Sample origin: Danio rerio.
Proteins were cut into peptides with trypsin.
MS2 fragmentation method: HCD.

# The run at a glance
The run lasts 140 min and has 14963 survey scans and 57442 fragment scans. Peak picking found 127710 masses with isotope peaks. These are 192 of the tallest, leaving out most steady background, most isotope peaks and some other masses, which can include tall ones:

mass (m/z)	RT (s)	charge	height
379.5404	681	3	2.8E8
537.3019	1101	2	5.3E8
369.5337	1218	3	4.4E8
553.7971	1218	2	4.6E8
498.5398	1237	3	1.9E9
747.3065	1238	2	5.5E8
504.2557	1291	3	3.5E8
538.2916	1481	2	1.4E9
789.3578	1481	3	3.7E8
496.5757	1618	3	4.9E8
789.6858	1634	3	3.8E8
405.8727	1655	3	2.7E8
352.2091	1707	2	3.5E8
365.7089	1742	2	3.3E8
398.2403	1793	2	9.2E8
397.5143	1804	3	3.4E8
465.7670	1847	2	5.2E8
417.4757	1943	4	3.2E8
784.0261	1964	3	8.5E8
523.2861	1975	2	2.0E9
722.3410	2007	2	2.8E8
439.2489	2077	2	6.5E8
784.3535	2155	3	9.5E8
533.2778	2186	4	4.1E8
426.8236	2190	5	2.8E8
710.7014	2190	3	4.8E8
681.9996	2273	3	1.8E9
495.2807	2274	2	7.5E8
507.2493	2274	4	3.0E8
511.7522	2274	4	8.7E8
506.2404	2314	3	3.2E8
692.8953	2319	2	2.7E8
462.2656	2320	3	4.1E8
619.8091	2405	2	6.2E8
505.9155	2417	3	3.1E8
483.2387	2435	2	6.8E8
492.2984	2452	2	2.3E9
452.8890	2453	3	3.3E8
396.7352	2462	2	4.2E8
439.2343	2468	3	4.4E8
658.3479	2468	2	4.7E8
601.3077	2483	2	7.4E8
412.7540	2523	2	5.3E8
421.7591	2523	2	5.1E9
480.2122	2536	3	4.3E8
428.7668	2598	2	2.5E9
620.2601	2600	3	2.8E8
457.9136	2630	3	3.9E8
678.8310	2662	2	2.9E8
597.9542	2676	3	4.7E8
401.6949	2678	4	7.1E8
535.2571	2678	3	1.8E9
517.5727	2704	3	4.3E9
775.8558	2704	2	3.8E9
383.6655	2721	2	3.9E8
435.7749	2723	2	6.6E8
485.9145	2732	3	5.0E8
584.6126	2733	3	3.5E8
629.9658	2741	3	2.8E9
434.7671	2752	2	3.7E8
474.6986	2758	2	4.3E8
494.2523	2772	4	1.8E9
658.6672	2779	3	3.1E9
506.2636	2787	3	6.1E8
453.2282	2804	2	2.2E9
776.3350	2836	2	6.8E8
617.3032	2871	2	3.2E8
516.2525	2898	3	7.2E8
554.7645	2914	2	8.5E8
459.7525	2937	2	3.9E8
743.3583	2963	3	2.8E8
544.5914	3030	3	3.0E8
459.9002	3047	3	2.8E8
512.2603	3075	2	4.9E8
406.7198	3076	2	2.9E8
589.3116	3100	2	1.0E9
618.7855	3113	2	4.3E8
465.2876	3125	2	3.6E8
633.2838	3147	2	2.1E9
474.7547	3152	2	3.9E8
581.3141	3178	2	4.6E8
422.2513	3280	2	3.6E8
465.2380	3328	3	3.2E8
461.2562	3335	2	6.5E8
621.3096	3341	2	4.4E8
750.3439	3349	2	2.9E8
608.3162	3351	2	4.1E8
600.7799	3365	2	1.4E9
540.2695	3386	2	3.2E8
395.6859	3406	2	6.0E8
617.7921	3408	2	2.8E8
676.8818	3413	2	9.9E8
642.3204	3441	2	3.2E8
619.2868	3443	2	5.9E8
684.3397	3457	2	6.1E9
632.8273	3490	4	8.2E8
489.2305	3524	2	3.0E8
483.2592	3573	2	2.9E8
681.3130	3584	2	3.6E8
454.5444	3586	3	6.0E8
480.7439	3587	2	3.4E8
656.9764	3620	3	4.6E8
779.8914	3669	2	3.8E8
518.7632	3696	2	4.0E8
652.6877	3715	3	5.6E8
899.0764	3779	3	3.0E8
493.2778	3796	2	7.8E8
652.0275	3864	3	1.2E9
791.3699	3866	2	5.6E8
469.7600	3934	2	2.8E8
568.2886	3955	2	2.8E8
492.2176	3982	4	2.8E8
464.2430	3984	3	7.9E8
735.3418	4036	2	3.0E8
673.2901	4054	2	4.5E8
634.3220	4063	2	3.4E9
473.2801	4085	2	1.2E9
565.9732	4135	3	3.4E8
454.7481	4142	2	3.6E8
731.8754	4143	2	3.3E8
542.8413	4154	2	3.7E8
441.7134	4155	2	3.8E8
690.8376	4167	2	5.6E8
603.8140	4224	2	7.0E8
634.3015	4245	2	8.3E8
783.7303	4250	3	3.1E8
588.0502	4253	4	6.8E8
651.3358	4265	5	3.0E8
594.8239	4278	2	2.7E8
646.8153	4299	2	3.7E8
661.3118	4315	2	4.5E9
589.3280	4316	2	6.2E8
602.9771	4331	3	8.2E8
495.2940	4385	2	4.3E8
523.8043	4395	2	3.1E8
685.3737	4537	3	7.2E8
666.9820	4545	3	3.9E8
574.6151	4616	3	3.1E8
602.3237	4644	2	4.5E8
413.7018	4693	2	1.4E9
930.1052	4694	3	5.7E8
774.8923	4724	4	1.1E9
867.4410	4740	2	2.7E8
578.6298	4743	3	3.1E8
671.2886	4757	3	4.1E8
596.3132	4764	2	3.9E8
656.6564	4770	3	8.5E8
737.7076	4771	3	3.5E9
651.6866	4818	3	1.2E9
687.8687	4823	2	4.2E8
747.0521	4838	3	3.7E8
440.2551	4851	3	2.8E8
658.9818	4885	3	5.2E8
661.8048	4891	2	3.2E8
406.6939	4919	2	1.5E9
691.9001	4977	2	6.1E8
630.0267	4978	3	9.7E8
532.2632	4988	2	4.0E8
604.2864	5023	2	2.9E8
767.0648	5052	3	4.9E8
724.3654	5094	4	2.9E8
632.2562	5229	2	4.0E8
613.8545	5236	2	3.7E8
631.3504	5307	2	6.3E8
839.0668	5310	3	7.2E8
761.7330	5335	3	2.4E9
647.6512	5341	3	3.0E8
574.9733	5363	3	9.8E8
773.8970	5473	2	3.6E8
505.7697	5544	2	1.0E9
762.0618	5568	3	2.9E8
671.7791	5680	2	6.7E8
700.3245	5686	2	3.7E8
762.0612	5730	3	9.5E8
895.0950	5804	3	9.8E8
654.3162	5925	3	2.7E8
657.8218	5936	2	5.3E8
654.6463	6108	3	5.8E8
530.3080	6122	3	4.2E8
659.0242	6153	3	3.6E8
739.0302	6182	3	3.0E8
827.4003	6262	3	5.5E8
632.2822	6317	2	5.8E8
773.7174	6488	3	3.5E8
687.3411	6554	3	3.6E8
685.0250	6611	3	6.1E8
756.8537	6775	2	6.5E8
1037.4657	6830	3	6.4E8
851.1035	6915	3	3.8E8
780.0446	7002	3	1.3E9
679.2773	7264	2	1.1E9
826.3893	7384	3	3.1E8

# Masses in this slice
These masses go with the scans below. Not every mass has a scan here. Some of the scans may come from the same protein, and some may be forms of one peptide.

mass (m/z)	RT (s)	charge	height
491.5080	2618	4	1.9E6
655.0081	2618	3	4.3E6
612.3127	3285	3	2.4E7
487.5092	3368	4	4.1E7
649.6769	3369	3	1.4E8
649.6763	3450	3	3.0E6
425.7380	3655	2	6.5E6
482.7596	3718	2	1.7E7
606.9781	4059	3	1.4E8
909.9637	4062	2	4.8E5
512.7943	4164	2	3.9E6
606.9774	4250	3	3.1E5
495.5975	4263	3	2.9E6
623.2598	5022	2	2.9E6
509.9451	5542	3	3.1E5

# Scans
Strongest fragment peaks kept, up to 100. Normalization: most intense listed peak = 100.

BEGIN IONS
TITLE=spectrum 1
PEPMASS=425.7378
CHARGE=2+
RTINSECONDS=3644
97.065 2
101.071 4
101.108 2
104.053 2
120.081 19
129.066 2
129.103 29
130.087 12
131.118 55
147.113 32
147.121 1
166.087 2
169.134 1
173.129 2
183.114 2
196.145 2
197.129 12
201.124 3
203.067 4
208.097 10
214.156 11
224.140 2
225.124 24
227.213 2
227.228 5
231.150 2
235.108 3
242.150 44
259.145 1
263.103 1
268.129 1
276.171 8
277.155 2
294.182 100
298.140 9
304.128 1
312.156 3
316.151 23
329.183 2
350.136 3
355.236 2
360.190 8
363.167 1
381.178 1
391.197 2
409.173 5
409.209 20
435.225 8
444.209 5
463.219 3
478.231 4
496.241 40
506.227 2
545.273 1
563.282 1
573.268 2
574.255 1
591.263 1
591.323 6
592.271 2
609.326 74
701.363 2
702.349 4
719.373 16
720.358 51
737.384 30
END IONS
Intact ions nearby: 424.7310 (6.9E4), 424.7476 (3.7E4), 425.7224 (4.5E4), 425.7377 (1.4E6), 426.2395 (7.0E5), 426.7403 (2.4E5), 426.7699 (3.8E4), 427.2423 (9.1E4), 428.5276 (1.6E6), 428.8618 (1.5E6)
Identified fragments:
147.113  y1
294.182  y2
409.209  y3
496.241  y4
609.326  y5
737.384  y6
242.150  b2
355.236  b3
129.103  y1-H2O
130.087  y1-NH3
276.171  y2-H2O
277.155  y2-NH3
391.197  y3-H2O
478.231  y4-H2O
719.373  y6-H2O
720.358  y6-NH3
360.190  y6-H2O^2
224.140  b2-H2O
225.124  b2-NH3
214.156  a2
173.129  internal LS-CO
183.114  internal LS-H2O
201.124  internal LS
203.067  internal SD
235.108  internal DF-CO
263.103  internal DF
298.140  internal LSD-H2O
316.151  internal LSD
329.183  internal QLS
350.136  internal SDF
444.209  internal QLSD
463.219  internal LSDF
101.071  imm Q
101.108  imm K
120.081  imm F
Top hit: IQLSDFK
ID confidence: 0.99
Source protein: Myosin-11a isoform X1 (myh11a, A0A8M9QFE6)

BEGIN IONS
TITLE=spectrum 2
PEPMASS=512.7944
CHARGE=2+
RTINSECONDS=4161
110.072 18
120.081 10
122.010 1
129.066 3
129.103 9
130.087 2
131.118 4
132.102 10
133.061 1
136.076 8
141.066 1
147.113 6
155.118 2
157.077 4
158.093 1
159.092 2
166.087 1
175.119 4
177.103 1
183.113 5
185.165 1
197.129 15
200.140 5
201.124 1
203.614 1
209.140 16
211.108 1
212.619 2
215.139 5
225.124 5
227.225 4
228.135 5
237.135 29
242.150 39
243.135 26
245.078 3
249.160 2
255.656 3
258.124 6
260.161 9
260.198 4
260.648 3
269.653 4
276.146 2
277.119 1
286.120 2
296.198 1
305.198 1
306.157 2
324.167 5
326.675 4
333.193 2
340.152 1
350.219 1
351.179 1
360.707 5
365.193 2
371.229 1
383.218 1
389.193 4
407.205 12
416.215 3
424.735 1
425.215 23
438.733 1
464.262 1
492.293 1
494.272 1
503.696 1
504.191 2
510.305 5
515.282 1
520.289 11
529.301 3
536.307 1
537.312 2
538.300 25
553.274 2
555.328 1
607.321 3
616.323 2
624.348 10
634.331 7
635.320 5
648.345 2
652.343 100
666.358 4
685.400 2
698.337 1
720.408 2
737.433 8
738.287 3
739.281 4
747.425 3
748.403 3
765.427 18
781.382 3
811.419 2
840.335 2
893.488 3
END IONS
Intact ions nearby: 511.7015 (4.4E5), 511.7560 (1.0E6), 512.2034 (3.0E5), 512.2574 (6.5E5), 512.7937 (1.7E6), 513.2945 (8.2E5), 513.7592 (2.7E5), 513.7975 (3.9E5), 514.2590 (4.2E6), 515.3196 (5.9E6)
Identified fragments:
132.102  y1
260.161  y2
237.135  b2
324.167  b3
425.215  b4
538.300  b5
269.653  b5^2
652.343  b6
326.675  b6^2
765.427  b7
383.218  b7^2
893.488  b8
242.150  y2-H2O
243.135  y2-NH3
306.157  b3-H2O
407.205  b4-H2O
520.289  b5-H2O
260.648  b5-H2O^2
634.331  b6-H2O
635.320  b6-NH3
748.403  b7-NH3
438.733  b8-NH3^2
209.140  a2
510.305  a5
624.348  a6
737.433  a7
197.129  internal TL-H2O
200.140  internal LN-CO
215.139  internal TL
228.135  internal LN
416.215  internal STLN
110.072  imm H
Top hit: HVSTLNIQL
ID confidence: 0.99
Source protein: Myosin-11a isoform X1 (myh11a, A0A8M9QFE6)

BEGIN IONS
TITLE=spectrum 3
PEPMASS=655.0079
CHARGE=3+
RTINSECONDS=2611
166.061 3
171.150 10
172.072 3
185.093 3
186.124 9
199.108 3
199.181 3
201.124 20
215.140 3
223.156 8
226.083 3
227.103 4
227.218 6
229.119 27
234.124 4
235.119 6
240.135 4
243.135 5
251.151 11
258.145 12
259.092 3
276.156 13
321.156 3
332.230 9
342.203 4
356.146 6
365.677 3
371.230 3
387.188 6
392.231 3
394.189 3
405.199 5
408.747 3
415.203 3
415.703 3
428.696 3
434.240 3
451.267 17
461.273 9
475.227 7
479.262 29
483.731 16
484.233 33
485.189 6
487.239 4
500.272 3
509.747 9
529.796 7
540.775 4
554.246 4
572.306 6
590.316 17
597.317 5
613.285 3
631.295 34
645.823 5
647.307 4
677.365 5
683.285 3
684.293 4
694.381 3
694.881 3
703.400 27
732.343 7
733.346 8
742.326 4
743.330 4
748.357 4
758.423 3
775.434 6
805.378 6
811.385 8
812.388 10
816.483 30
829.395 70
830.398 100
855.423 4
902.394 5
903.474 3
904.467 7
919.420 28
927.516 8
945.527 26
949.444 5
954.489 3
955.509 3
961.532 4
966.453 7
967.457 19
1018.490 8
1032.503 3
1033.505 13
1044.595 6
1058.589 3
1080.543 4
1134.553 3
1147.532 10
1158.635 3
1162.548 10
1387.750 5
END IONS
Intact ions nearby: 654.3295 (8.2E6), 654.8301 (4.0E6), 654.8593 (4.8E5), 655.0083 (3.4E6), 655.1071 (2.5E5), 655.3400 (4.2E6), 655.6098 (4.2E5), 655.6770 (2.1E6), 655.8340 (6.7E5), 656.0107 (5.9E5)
Identified fragments:
332.230  y3
461.273  y4
590.316  y5
703.400  y6
816.483  y7
408.747  y7^2
945.527  y8
1044.595  y9
1158.635  y10
371.230  b3
500.272  b4
647.307  b5
748.357  b6
805.378  b7
919.420  b8
1018.490  b9
509.747  b9^2
1147.532  b10
572.306  y5-H2O
927.516  y8-H2O
365.677  b6-H2O^2
394.189  b7-H2O^2
855.423  b8-CH4SO
902.394  b8-NH3
954.489  b9-CH4SO
342.203  internal VEL
Top hit: KLEEM(ox)TGNVELLEEGKK
ID confidence: 0.95
Source protein: Myosin-11a isoform X1 (myh11a, A0A8M9QFE6)

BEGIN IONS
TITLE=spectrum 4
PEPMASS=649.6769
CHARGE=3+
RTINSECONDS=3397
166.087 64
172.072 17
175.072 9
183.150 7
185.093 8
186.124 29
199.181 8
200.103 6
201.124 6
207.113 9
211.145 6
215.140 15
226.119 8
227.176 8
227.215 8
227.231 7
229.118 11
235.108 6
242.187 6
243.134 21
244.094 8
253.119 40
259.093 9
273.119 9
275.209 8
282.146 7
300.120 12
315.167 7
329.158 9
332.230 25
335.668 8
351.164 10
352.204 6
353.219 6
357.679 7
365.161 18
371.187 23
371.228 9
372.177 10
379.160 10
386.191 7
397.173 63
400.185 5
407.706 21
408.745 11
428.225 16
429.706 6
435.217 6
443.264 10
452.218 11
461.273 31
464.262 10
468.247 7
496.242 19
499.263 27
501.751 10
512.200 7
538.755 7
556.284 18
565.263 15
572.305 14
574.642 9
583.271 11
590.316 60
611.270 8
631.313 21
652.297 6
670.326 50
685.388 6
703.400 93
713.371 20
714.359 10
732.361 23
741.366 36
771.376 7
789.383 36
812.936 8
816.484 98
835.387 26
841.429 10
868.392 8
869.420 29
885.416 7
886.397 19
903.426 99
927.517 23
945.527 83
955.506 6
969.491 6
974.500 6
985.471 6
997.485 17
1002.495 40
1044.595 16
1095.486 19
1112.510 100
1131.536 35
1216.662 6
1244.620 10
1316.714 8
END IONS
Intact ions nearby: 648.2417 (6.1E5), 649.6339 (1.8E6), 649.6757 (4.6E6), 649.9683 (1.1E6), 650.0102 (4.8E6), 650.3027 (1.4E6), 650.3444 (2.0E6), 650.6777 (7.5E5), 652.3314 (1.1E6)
Compared with scan 3, the neutral mass is about 15.99 Da lighter. The peaks in common include scan 3's y3, y4, y5, y6, y7, y7^2, y8 and y9. Shifted by that mass: that scan's b5 to 631.313, b6 to 732.361, b7 to 789.383, b8 to 903.426, b9 to 1002.495.
Identified fragments:
275.209  y2
332.230  y3
461.273  y4
590.316  y5
703.400  y6
352.204  y6^2
816.484  y7
408.745  y7^2
945.527  y8
1044.595  y9
1316.714  y12
242.187  b2
371.228  b3
631.313  b5
732.361  b6
789.383  b7
903.426  b8
452.218  b8^2
1002.495  b9
501.751  b9^2
1131.536  b10
1244.620  b11
443.264  y4-H2O
572.305  y5-H2O
685.388  y6-H2O
927.517  y8-H2O
464.262  y8-H2O^2
353.219  b3-H2O
357.679  b6-H2O^2
771.376  b7-H2O
386.191  b7-H2O^2
885.416  b8-H2O
886.397  b8-NH3
985.471  b9-NH3
974.500  a9
172.072  internal GN
186.124  internal GK
199.181  internal LL-CO
201.124  internal VE-CO
215.140  internal LE-CO
227.176  internal LL
229.118  internal VE
243.134  internal LE
259.093  internal EE
273.119  internal TGN
315.167  internal EGK
372.177  internal LEE
400.185  internal GNVE
Top hit: KLEEMTGNVELLEEGKK
ID confidence: 0.99
Source protein: Myosin-11a isoform X1 (myh11a, A0A8M9QFE6)

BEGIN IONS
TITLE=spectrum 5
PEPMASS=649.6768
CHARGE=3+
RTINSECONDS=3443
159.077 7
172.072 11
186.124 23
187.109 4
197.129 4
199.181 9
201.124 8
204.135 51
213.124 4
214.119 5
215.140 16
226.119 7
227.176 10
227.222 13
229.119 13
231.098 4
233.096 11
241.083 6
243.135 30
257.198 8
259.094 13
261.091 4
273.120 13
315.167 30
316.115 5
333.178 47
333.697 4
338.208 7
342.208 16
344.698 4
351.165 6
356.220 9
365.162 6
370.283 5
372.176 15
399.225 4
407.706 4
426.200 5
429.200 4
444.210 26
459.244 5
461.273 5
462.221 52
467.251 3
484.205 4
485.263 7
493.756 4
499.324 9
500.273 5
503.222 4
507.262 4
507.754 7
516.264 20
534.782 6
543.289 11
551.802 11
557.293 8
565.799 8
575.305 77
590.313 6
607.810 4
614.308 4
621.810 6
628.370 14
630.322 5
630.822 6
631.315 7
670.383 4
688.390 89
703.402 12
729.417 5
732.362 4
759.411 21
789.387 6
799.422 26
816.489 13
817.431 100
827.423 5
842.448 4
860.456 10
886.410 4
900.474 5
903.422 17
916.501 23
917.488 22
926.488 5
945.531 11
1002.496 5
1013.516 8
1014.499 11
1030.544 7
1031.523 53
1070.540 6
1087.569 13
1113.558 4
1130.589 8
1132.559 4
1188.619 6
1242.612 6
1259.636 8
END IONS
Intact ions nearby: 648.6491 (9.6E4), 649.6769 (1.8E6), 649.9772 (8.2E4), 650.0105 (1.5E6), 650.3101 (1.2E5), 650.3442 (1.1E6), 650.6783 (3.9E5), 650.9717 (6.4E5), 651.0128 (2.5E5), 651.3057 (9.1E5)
Identified fragments:
204.135  y2
333.178  y3
462.221  y4
575.305  y5
688.390  y6
344.698  y6^2
817.431  y7
916.501  y8
1030.544  y9
1087.569  y10
1188.619  y11
257.198  b2
370.283  b3
499.324  b4
628.370  b5
759.411  b6
860.456  b7
459.244  b8^2
1031.523  b9
516.264  b9^2
1130.589  b10
565.799  b10^2
1259.636  b11
630.322  b11^2
186.124  y2-H2O
187.109  y2-NH3
315.167  y3-H2O
444.210  y4-H2O
557.293  y5-H2O
670.383  y6-H2O
799.422  y7-H2O
1070.540  y10-NH3
842.448  b7-H2O
1013.516  b9-H2O
1014.499  b9-NH3
507.262  b9-H2O^2
507.754  b9-NH3^2
1113.558  b10-NH3
1242.612  b11-NH3
621.810  b11-NH3^2
159.077  internal TG
172.072  internal GN
199.181  internal LL-CO
201.124  internal VE-CO
214.119  internal NV
215.140  internal LE-CO
227.176  internal LL
229.119  internal VE
231.098  internal EE-CO
233.096  internal MT
241.083  internal EE-H2O
243.135  internal LE
259.094  internal EE
261.091  internal EM
273.120  internal TGN
316.115  internal EEG
338.208  internal ELL-H2O
356.220  internal ELL
372.176  internal LEE
429.200  internal LEEG
485.263  internal ELLE
500.273  internal KLEE
503.222  internal LEEM
630.822  b11^2 iso1
Top hit: KKLEEMTGNVELLEEGK
ID confidence: 0.99
Source protein: Myosin-11a isoform X1 (myh11a, A0A8M9QFE6)

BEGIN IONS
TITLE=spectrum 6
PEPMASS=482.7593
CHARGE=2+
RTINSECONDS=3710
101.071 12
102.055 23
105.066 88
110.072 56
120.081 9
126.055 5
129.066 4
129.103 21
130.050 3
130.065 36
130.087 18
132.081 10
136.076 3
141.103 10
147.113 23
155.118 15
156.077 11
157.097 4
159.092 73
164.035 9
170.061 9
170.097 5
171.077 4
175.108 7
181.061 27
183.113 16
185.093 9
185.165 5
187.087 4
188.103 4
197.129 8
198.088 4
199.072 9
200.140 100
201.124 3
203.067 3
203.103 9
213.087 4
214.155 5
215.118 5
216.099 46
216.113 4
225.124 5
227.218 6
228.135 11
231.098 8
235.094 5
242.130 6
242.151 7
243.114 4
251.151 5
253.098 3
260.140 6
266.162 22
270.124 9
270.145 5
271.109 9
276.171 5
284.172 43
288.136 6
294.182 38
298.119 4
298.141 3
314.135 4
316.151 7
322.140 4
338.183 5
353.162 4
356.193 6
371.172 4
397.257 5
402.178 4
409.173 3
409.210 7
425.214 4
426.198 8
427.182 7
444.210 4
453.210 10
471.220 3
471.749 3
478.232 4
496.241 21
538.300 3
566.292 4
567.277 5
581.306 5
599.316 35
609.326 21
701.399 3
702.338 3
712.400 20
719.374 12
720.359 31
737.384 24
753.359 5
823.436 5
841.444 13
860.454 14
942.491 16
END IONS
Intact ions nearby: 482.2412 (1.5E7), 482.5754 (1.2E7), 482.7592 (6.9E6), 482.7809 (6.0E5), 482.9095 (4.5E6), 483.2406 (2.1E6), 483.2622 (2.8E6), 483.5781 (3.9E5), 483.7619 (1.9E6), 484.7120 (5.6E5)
Compared with scan 1, the neutral mass is about 114.04 Da heavier. Recurring here: scan 1's y1, y2, y3, y4, y5 and y6. Shifted by that mass: that scan's b2 to 356.193 (b3 here).
Identified fragments:
147.113  y1
294.182  y2
409.210  y3
496.241  y4
609.326  y5
737.384  y6
228.135  b2
356.193  b3
129.103  y1-H2O
130.087  y1-NH3
276.171  y2-H2O
478.232  y4-H2O
719.374  y6-H2O
720.359  y6-NH3
338.183  b3-H2O
538.300  b5-H2O
200.140  a2
298.141  internal LSD-H2O
316.151  internal LSD
444.210  internal QLSD
101.071  imm Q
120.081  imm F
Top hit: NIQLSDFK
ID confidence: 0.99
Source protein: Myosin-11a isoform X1 (myh11a, A0A8M9QFE6)

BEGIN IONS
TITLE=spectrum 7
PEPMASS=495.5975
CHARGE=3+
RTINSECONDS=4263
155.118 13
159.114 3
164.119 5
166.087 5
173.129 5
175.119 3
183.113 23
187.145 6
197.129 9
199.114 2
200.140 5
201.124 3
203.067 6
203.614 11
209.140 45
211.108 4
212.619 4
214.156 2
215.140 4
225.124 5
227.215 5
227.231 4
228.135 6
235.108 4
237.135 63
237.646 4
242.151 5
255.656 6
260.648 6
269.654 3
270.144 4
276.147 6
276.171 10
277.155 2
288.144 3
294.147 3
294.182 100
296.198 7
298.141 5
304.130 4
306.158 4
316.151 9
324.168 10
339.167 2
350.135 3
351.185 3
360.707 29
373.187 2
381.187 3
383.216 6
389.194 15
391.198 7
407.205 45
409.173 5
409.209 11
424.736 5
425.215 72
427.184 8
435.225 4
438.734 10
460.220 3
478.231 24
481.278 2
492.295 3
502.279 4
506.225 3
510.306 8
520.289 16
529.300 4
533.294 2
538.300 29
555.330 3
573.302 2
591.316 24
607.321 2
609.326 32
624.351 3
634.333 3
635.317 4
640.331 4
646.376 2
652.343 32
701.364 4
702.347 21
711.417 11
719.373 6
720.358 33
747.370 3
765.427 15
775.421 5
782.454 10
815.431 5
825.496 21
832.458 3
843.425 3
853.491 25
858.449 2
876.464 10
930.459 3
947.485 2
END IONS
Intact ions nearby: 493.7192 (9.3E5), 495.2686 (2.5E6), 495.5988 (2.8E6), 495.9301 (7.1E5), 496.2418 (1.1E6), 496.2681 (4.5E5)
Relative to scan 2, the neutral mass is about 460.20 Da heavier. Recurring here: that scan's b2, b3, b4, b5, b5^2, b6, b7 and b7^2. Moved by the same mass: scan 2's y2 to 720.358 (y6 here).
Identified fragments:
294.182  y2
409.209  y3
609.326  y5
720.358  y6
947.485  y8
237.135  b2
324.168  b3
425.215  b4
538.300  b5
269.654  b5^2
652.343  b6
765.427  b7
383.216  b7^2
876.464  b8
438.734  b8^2
276.171  y2-H2O
277.155  y2-NH3
391.198  y3-H2O
478.231  y4-H2O
591.316  y5-H2O
702.347  y6-H2O
815.431  y7-H2O
930.459  y8-NH3
306.158  b3-H2O
407.205  b4-H2O
520.289  b5-H2O
260.648  b5-H2O^2
634.333  b6-H2O
635.317  b6-NH3
858.449  b8-H2O
209.140  a2
510.306  a5
624.351  a6
173.129  internal LS-CO
183.113  internal LS-H2O
187.145  internal TL-CO
197.129  internal IQ(-nh3)-CO
200.140  internal LN-CO
201.124  internal LS
203.067  internal SD
215.140  internal TL
225.124  internal IQ(-nh3)
228.135  internal LN
298.141  internal LSD-H2O
316.151  internal LSD
339.167  internal NIQ(-nh3)
350.135  internal SDF
427.184  internal Q(-nh3)LSD
Top hit: HVSTLNIQ(-nh3)LSDFK
ID confidence: 0.90
Source protein: Myosin-11a isoform X1 (myh11a, A0A8M9QFE6)

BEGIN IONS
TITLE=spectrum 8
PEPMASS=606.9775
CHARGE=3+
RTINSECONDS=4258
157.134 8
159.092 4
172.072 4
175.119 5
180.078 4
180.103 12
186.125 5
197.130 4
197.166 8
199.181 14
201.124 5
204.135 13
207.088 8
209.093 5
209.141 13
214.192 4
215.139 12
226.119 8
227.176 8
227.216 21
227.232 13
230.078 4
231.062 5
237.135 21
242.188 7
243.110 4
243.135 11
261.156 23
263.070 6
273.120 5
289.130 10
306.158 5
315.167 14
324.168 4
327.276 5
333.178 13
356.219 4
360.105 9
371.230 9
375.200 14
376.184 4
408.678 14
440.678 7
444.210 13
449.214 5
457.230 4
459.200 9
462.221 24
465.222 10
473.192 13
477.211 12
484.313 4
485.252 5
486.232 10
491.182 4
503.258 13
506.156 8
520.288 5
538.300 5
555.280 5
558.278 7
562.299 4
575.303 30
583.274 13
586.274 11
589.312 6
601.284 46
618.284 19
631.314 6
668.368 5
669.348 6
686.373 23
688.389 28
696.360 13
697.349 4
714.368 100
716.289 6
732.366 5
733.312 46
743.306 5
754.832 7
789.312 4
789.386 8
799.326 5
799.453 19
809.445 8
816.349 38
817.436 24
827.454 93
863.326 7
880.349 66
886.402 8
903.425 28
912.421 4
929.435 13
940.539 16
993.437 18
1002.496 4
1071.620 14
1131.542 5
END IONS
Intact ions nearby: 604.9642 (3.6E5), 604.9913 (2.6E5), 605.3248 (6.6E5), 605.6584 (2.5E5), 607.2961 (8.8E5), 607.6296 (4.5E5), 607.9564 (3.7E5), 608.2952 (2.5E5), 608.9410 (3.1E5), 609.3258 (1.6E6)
Compared with scan 5, the neutral mass is about 128.10 Da lighter. The peaks in common include scan 5's y2, y3, y4, y5, y6 and y7. Shifted by that mass: that scan's b3 to 242.188 (b2 here), b4 to 371.230 (b3 here), b6 to 631.314 (b5 here), b7 to 732.366 (b6 here), b9 to 903.425 (b8 here).
Identified fragments:
204.135  y2
333.178  y3
462.221  y4
575.303  y5
688.389  y6
817.436  y7
242.188  b2
371.230  b3
631.314  b5
732.366  b6
789.386  b7
903.425  b8
1002.496  b9
1131.542  b10
186.125  y2-H2O
315.167  y3-H2O
444.210  y4-H2O
558.278  y5-NH3
886.402  b8-NH3
214.192  a2
Top hit: KLEEMTGNVELLEEGK
ID confidence: 0.99
Source protein: Myosin-11a isoform X1 (myh11a, A0A8M9QFE6)

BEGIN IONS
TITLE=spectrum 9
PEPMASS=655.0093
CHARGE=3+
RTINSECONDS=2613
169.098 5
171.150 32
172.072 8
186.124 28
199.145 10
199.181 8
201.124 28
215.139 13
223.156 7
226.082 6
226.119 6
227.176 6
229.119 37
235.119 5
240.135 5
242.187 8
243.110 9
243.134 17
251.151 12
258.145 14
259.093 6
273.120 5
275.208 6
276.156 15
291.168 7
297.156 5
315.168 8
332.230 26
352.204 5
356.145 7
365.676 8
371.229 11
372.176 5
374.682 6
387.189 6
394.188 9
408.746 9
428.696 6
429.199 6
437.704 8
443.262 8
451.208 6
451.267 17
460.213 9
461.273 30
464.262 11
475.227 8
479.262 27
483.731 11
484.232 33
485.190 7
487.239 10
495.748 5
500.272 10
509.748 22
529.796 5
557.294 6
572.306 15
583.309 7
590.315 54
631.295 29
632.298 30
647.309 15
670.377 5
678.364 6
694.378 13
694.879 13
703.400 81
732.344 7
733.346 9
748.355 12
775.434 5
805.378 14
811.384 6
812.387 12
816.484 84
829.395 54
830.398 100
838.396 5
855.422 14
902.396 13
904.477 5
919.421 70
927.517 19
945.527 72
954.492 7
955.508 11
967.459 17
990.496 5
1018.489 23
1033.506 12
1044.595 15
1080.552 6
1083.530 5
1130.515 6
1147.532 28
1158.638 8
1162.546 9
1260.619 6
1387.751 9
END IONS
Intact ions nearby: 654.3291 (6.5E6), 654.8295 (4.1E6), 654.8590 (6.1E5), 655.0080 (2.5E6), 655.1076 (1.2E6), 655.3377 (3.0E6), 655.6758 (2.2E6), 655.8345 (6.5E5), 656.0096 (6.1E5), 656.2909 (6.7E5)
The same precursor as scan 3 and at about the same time. Recurring here: scan 3's y4, y5, y6, y7, y7^2, y8, y9 and y10.
Identified fragments:
275.208  y2
332.230  y3
461.273  y4
590.315  y5
703.400  y6
352.204  y6^2
816.484  y7
408.746  y7^2
945.527  y8
1044.595  y9
1158.638  y10
242.187  b2
371.229  b3
500.272  b4
647.309  b5
748.355  b6
374.682  b6^2
805.378  b7
919.421  b8
460.213  b8^2
1018.489  b9
509.748  b9^2
1147.532  b10
1260.619  b11
443.262  y4-H2O
572.306  y5-H2O
927.517  y8-H2O
464.262  y8-H2O^2
583.309  b5-CH4SO
365.676  b6-H2O^2
394.188  b7-H2O^2
855.422  b8-CH4SO
902.396  b8-NH3
451.208  b8-H2O^2
954.492  b9-CH4SO
1083.530  b10-CH4SO
1130.515  b10-NH3
990.496  a9
172.072  internal GN
186.124  internal GK
199.181  internal LL-CO
201.124  internal VE-CO
215.139  internal LE-CO
227.176  internal LL
229.119  internal VE
243.134  internal LE
259.093  internal EE
273.120  internal TGN
297.156  internal EGK-H2O
315.168  internal EGK
372.176  internal LEE
429.199  internal LEEG
Top hit: KLEEM(ox)TGNVELLEEGKK
ID confidence: 0.99
Source protein: Myosin-11a isoform X1 (myh11a, A0A8M9QFE6)

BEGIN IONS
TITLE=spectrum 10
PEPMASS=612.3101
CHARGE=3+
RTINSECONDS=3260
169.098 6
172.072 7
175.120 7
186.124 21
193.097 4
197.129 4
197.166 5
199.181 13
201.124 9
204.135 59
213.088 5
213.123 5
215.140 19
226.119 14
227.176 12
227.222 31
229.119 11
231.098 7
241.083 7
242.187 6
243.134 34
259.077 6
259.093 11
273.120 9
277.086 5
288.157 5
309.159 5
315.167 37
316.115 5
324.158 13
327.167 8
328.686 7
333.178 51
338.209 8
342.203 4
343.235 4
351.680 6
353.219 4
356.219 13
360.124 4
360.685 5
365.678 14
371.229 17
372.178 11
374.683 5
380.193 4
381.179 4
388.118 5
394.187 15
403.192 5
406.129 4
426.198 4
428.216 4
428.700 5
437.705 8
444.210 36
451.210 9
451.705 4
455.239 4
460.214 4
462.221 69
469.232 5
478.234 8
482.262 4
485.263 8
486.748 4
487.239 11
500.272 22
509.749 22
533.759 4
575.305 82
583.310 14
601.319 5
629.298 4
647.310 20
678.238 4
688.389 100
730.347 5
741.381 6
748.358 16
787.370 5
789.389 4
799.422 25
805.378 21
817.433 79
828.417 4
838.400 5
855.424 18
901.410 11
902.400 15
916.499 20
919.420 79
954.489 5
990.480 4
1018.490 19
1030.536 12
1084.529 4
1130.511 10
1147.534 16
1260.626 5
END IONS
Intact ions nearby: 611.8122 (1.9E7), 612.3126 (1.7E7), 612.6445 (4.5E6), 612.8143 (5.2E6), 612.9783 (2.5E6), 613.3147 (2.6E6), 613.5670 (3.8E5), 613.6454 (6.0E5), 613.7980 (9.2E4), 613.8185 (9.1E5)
Compared with scan 8, the neutral mass is about 16.00 Da heavier. The peaks in common include that scan's b2, b3, y2, y3, y4, y5, y6 and y7. Moved by the same mass: scan 8's b5 to 647.310, b6 to 748.358, b7 to 805.378, b8 to 919.420, b9 to 1018.490.
Identified fragments:
204.135  y2
333.178  y3
462.221  y4
575.305  y5
288.157  y5^2
688.389  y6
817.433  y7
916.499  y8
1030.536  y9
242.187  b2
371.229  b3
500.272  b4
647.310  b5
324.158  b5^2
748.358  b6
374.683  b6^2
805.378  b7
403.192  b7^2
919.420  b8
460.214  b8^2
1018.490  b9
509.749  b9^2
1147.534  b10
1260.626  b11
186.124  y2-H2O
315.167  y3-H2O
444.210  y4-H2O
799.422  y7-H2O
353.219  b3-H2O
482.262  b4-H2O
583.310  b5-CH4SO
629.298  b5-H2O
730.347  b6-H2O
365.678  b6-H2O^2
741.381  b7-CH4SO
787.370  b7-H2O
394.187  b7-H2O^2
855.424  b8-CH4SO
901.410  b8-H2O
902.400  b8-NH3
451.210  b8-H2O^2
451.705  b8-NH3^2
954.489  b9-CH4SO
1130.511  b10-NH3
343.235  a3
172.072  internal GN
199.181  internal LL-CO
201.124  internal VE-CO
215.140  internal LE-CO
227.176  internal LL
229.119  internal VE
231.098  internal EE-CO
241.083  internal EE-H2O
243.134  internal LE
259.077  internal EM(ox)-H2O
259.093  internal EE
273.120  internal TGN
277.086  internal EM(ox)
316.115  internal EEG
338.209  internal ELL-H2O
342.203  internal VEL
356.219  internal ELL
372.178  internal LEE
388.118  internal EEM(ox)-H2O
406.129  internal EEM(ox)
485.263  internal ELLE
Top hit: KLEEM(ox)TGNVELLEEGK
ID confidence: 0.99
Source protein: Myosin-11a isoform X1 (myh11a, A0A8M9QFE6)

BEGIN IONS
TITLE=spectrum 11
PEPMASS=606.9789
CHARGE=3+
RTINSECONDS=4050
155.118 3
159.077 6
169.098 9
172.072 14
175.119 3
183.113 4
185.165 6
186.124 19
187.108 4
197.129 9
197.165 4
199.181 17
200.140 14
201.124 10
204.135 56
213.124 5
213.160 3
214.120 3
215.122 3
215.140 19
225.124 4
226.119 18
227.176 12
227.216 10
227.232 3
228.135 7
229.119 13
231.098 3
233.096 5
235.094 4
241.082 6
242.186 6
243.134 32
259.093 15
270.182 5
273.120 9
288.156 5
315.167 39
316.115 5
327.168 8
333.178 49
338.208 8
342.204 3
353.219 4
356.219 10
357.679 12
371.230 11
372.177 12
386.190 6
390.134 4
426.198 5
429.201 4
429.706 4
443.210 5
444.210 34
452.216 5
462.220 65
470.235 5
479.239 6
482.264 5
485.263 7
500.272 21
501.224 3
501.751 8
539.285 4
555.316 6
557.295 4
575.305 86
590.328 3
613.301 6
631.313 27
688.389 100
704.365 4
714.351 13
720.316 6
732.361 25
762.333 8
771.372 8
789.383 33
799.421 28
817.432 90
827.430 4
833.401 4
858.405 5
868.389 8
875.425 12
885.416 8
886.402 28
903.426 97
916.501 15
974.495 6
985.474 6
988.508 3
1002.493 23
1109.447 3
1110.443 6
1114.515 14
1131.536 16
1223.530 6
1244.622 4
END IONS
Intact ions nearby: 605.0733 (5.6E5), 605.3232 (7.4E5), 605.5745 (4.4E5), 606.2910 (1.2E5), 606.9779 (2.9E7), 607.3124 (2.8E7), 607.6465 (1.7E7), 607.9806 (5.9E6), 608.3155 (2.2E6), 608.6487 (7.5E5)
The same precursor as scan 8, but 3 min earlier. Recurring here: scan 8's b9, b10, y2, y3, y4, y5, y6 and y7.
Identified fragments:
204.135  y2
333.178  y3
462.220  y4
575.305  y5
288.156  y5^2
688.389  y6
817.432  y7
916.501  y8
242.186  b2
371.230  b3
500.272  b4
631.313  b5
732.361  b6
789.383  b7
903.426  b8
452.216  b8^2
1002.493  b9
501.751  b9^2
1131.536  b10
1244.622  b11
186.124  y2-H2O
187.108  y2-NH3
315.167  y3-H2O
444.210  y4-H2O
557.295  y5-H2O
799.421  y7-H2O
353.219  b3-H2O
482.264  b4-H2O
613.301  b5-H2O
714.351  b6-H2O
357.679  b6-H2O^2
771.372  b7-H2O
386.190  b7-H2O^2
885.416  b8-H2O
886.402  b8-NH3
443.210  b8-H2O^2
985.474  b9-NH3
1114.515  b10-NH3
704.365  a6
875.425  a8
974.495  a9
159.077  internal TG
172.072  internal GN
199.181  internal LL-CO
201.124  internal VE-CO
214.120  internal NV
215.140  internal LE-CO
225.124  internal LE-H2O
227.176  internal LL
229.119  internal VE
231.098  internal EE-CO
233.096  internal MT
241.082  internal EE-H2O
243.134  internal LE
259.093  internal EE
273.120  internal TGN
316.115  internal EEG
338.208  internal ELL-H2O
342.204  internal VEL
356.219  internal ELL
372.177  internal LEE
390.134  internal EEM
429.201  internal LEEG
485.263  internal ELLE
Top hit: KLEEMTGNVELLEEGK
ID confidence: 0.99
Source protein: Myosin-11a isoform X1 (myh11a, A0A8M9QFE6)

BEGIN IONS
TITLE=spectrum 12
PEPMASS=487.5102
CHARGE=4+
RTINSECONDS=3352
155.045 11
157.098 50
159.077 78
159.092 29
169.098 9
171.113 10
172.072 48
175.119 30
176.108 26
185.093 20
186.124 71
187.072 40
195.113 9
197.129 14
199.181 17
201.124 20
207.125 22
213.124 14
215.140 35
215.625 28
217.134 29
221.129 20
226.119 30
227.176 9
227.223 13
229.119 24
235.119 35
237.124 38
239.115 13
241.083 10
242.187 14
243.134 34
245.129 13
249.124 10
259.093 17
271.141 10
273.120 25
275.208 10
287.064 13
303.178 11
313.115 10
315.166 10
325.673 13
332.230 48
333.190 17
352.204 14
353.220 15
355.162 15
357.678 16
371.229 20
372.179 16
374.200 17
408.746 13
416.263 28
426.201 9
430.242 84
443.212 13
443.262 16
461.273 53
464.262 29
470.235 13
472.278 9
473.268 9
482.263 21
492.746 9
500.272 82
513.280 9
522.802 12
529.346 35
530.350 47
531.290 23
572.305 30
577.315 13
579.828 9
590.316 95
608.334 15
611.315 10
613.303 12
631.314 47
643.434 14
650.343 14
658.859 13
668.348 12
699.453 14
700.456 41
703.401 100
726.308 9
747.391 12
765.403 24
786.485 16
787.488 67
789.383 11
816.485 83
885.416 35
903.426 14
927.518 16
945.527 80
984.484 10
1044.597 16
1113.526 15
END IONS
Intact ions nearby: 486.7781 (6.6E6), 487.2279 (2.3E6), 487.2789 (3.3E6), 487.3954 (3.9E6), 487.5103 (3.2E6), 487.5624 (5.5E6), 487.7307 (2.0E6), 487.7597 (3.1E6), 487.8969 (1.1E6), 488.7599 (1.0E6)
Same neutral mass as scan 4, at another charge. The peaks in common include scan 4's y4, y5, y6, y6^2, y7, y7^2, y8 and y9.
Identified fragments:
275.208  y2
332.230  y3
461.273  y4
590.316  y5
703.401  y6
352.204  y6^2
816.485  y7
408.746  y7^2
945.527  y8
473.268  y8^2
1044.597  y9
522.802  y9^2
579.828  y10^2
608.334  y11^2
658.859  y12^2
242.187  b2
371.229  b3
500.272  b4
631.314  b5
789.383  b7
903.426  b8
443.262  y4-H2O
572.305  y5-H2O
927.518  y8-H2O
464.262  y8-H2O^2
650.343  y12-NH3^2
353.220  b3-H2O
482.263  b4-H2O
613.303  b5-H2O
357.678  b6-H2O^2
885.416  b8-H2O
443.212  b8-H2O^2
984.484  b9-H2O
492.746  b9-H2O^2
1113.526  b10-H2O
472.278  a4
271.141  internal GNV
273.120  internal TGN
315.166  internal EGK
372.179  internal LEE
Top hit: KLEEMTGNVELLEEGKK
ID confidence: 0.99
Source protein: Myosin-11a isoform X1 (myh11a, A0A8M9QFE6)

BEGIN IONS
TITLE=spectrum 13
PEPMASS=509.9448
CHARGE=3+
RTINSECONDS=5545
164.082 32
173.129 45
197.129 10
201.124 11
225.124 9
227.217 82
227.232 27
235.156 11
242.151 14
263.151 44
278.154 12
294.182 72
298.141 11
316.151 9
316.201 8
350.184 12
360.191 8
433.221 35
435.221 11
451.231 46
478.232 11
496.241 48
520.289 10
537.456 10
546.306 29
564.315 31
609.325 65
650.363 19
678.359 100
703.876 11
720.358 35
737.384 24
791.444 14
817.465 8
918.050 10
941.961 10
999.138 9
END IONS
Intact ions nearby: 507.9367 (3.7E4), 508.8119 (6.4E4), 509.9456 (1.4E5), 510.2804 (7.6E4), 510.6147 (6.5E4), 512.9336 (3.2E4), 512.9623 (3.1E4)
Relative to scan 6, the neutral mass is about 563.31 Da heavier. Recurring here: scan 6's y2, y4, y5 and y6. Shifted by that mass: that scan's b2 to 791.444 (b7 here).
Identified fragments:
294.182  y2
496.241  y4
609.325  y5
737.384  y6
164.082  b1
263.151  b2
350.184  b3
451.231  b4
564.315  b5
678.359  b6
791.444  b7
478.232  y4-H2O
720.358  y6-NH3
360.191  y6-H2O^2
433.221  b4-H2O
546.306  b5-H2O
235.156  a2
650.363  a6
173.129  internal LS-CO
201.124  internal LS
242.151  internal IQ
298.141  internal LSD-H2O
316.151  internal LSD
Top hit: (+26)-HVSTLNIQLSDFK
ID confidence: 0.90
Source protein: Myosin-11a isoform X1 (myh11a, A0A8M9QFE6)

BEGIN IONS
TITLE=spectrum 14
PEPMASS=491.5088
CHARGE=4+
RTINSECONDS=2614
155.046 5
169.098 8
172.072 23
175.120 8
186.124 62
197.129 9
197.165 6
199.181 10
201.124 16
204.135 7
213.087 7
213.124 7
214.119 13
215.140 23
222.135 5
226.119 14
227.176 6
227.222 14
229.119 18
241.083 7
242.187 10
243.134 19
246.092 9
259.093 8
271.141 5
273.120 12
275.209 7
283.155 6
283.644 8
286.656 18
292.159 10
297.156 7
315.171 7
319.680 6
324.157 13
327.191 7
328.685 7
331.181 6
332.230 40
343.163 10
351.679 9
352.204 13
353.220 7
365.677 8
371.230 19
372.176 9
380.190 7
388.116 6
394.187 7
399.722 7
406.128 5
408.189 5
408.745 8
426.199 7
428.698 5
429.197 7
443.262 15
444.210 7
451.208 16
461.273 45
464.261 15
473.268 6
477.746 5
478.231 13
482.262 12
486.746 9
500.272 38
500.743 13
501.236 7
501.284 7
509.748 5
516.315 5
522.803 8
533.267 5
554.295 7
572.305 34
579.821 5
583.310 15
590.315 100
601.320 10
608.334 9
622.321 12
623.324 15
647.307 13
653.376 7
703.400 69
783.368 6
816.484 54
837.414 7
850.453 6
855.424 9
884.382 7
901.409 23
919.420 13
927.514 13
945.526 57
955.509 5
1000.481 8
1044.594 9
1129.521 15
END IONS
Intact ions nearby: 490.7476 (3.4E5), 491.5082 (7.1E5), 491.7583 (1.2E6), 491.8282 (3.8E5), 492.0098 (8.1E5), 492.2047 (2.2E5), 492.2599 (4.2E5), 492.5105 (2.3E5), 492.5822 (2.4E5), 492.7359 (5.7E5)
Same neutral mass as scan 9, at another charge and at about the same time. Recurring here: that scan's y4, y5, y6, y6^2, y7, y7^2, y8 and y9.
Identified fragments:
275.209  y2
332.230  y3
461.273  y4
590.315  y5
703.400  y6
352.204  y6^2
816.484  y7
408.745  y7^2
945.526  y8
473.268  y8^2
1044.594  y9
522.803  y9^2
579.821  y10^2
608.334  y11^2
242.187  b2
371.230  b3
500.272  b4
647.307  b5
324.157  b5^2
919.420  b8
509.748  b9^2
443.262  y4-H2O
222.135  y4-H2O^2
572.305  y5-H2O
286.656  y5-H2O^2
927.514  y8-H2O
464.261  y8-H2O^2
353.220  b3-H2O
482.262  b4-H2O
583.310  b5-CH4SO
365.677  b6-H2O^2
394.187  b7-H2O^2
855.424  b8-CH4SO
901.409  b8-H2O
451.208  b8-H2O^2
1000.481  b9-H2O
500.743  b9-H2O^2
501.236  b9-NH3^2
1129.521  b10-H2O
172.072  internal GN
186.124  internal GK
199.181  internal LL-CO
201.124  internal VE-CO
214.119  internal NV
215.140  internal LE-CO
227.176  internal LL
229.119  internal VE
241.083  internal EE-H2O
243.134  internal LE
259.093  internal EE
271.141  internal GNV
273.120  internal TGN
343.163  internal NVE
372.176  internal LEE
388.116  internal EEM(ox)-H2O
406.128  internal EEM(ox)
429.197  internal LEEG
444.210  internal EEGK
Top hit: KLEEM(ox)TGNVELLEEGKK
ID confidence: 0.99
Source protein: Myosin-11a isoform X1 (myh11a, A0A8M9QFE6)

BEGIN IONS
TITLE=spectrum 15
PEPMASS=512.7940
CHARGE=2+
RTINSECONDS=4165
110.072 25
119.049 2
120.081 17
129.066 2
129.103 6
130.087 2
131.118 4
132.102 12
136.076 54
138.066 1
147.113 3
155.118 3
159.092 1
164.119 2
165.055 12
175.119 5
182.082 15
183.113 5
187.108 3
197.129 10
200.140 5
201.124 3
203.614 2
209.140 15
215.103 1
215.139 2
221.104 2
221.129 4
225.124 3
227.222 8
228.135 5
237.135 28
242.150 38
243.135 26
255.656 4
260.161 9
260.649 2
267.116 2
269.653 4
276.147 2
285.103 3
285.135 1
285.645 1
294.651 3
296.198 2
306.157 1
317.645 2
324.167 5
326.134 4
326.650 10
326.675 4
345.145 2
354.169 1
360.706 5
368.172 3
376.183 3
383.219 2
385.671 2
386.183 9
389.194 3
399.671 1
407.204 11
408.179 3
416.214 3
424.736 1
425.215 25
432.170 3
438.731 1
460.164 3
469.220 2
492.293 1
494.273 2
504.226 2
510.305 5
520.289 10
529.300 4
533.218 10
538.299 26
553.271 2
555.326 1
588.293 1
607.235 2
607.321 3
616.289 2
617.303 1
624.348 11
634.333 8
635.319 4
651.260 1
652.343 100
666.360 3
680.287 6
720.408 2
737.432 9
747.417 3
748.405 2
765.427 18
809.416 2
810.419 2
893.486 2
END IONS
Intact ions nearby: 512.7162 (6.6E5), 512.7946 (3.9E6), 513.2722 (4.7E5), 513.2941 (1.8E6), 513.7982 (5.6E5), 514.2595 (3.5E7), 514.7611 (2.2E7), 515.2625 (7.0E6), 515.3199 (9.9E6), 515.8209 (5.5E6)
The same precursor as scan 2 and at about the same time. The peaks in common include that scan's b5^2, b6, b6^2, b7, b7^2, b8, y1 and y2.
Identified fragments:
132.102  y1
260.161  y2
237.135  b2
324.167  b3
425.215  b4
538.299  b5
269.653  b5^2
652.343  b6
326.675  b6^2
765.427  b7
383.219  b7^2
893.486  b8
242.150  y2-H2O
243.135  y2-NH3
306.157  b3-H2O
407.204  b4-H2O
520.289  b5-H2O
260.649  b5-H2O^2
634.333  b6-H2O
635.319  b6-NH3
747.417  b7-H2O
748.405  b7-NH3
438.731  b8-NH3^2
209.140  a2
510.305  a5
624.348  a6
737.432  a7
187.108  internal VS
197.129  internal TL-H2O
200.140  internal LN-CO
215.139  internal TL
228.135  internal LN
416.214  internal STLN
110.072  imm H
Top hit: HVSTLNIQL
ID confidence: 0.99
Source protein: Myosin-11a isoform X1 (myh11a, A0A8M9QFE6)

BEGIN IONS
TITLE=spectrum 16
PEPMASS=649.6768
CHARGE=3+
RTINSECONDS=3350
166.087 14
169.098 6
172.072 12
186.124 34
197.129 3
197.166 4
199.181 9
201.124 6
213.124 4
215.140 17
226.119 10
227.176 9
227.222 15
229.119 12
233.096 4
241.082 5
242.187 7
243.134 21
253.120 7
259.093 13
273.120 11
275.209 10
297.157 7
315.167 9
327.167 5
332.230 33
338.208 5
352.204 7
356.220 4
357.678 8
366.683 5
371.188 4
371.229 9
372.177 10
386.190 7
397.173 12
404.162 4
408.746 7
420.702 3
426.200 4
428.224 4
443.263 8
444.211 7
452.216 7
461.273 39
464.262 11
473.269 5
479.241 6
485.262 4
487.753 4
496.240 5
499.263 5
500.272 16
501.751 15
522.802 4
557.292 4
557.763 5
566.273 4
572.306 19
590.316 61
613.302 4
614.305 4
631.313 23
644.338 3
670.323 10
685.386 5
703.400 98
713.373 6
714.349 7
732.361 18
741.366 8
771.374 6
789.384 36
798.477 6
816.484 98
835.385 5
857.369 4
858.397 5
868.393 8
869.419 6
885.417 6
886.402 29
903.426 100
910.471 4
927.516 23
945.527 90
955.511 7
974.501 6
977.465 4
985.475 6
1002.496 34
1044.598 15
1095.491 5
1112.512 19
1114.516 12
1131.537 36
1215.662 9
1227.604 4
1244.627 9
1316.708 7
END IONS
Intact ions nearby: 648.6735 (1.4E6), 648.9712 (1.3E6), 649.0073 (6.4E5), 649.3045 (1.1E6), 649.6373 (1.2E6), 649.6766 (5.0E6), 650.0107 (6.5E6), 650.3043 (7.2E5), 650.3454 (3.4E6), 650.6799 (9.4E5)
The same precursor as scan 4. Recurring here: scan 4's y5, y6, y6^2, y7, y7^2, y8, y9 and y12.
Identified fragments:
275.209  y2
332.230  y3
461.273  y4
590.316  y5
703.400  y6
352.204  y6^2
816.484  y7
408.746  y7^2
945.527  y8
473.269  y8^2
1044.598  y9
522.802  y9^2
1215.662  y11
1316.708  y12
242.187  b2
371.229  b3
500.272  b4
631.313  b5
732.361  b6
366.683  b6^2
789.384  b7
903.426  b8
452.216  b8^2
1002.496  b9
501.751  b9^2
1131.537  b10
566.273  b10^2
1244.627  b11
443.263  y4-H2O
572.306  y5-H2O
685.386  y6-H2O
798.477  y7-H2O
927.516  y8-H2O
464.262  y8-H2O^2
613.302  b5-H2O
714.349  b6-H2O
357.678  b6-H2O^2
771.374  b7-H2O
386.190  b7-H2O^2
885.417  b8-H2O
886.402  b8-NH3
985.475  b9-NH3
1114.516  b10-NH3
557.763  b10-NH3^2
1227.604  b11-NH3
614.305  b11-NH3^2
974.501  a9
172.072  internal GN
186.124  internal GK
199.181  internal LL-CO
201.124  internal VE-CO
215.140  internal LE-CO
227.176  internal LL
229.119  internal VE
233.096  internal MT
241.082  internal EE-H2O
243.134  internal LE
259.093  internal EE
273.120  internal TGN
297.157  internal EGK-H2O
315.167  internal EGK
338.208  internal ELL-H2O
356.220  internal ELL
372.177  internal LEE
404.162  internal MTGN
444.211  internal EEGK
485.262  internal ELLE
Top hit: KLEEMTGNVELLEEGKK
ID confidence: 0.99
Source protein: Myosin-11a isoform X1 (myh11a, A0A8M9QFE6)

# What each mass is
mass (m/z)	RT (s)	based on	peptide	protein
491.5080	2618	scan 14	KLEEM(ox)TGNVELLEEGKK	myh11a
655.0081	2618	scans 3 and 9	KLEEM(ox)TGNVELLEEGKK	myh11a
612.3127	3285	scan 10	KLEEM(ox)TGNVELLEEGK	myh11a
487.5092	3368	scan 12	KLEEMTGNVELLEEGKK	myh11a
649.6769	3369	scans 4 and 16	KLEEMTGNVELLEEGKK	myh11a
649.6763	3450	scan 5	KKLEEMTGNVELLEEGK	myh11a
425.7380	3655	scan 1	IQLSDFK	myh11a
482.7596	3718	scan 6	NIQLSDFK	myh11a
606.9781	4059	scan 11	KLEEMTGNVELLEEGK	myh11a
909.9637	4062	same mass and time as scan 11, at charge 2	KLEEMTGNVELLEEGK	myh11a
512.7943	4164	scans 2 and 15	HVSTLNIQL	myh11a
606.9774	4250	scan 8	KLEEMTGNVELLEEGK	myh11a
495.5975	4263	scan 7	HVSTLNIQ(-nh3)LSDFK	myh11a
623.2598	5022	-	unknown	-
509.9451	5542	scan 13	(+26)-HVSTLNIQLSDFK	myh11a

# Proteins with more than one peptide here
- Scans 1, 2, 3, 4, 5, 6, 7, 8, 9, 10, 11, 12, 13, 14, 15 and 16: 7 peptides of Myosin-11a isoform X1 (myh11a, A0A8M9QFE6). These scans cover residues 1372-1402 of its 1983 residues.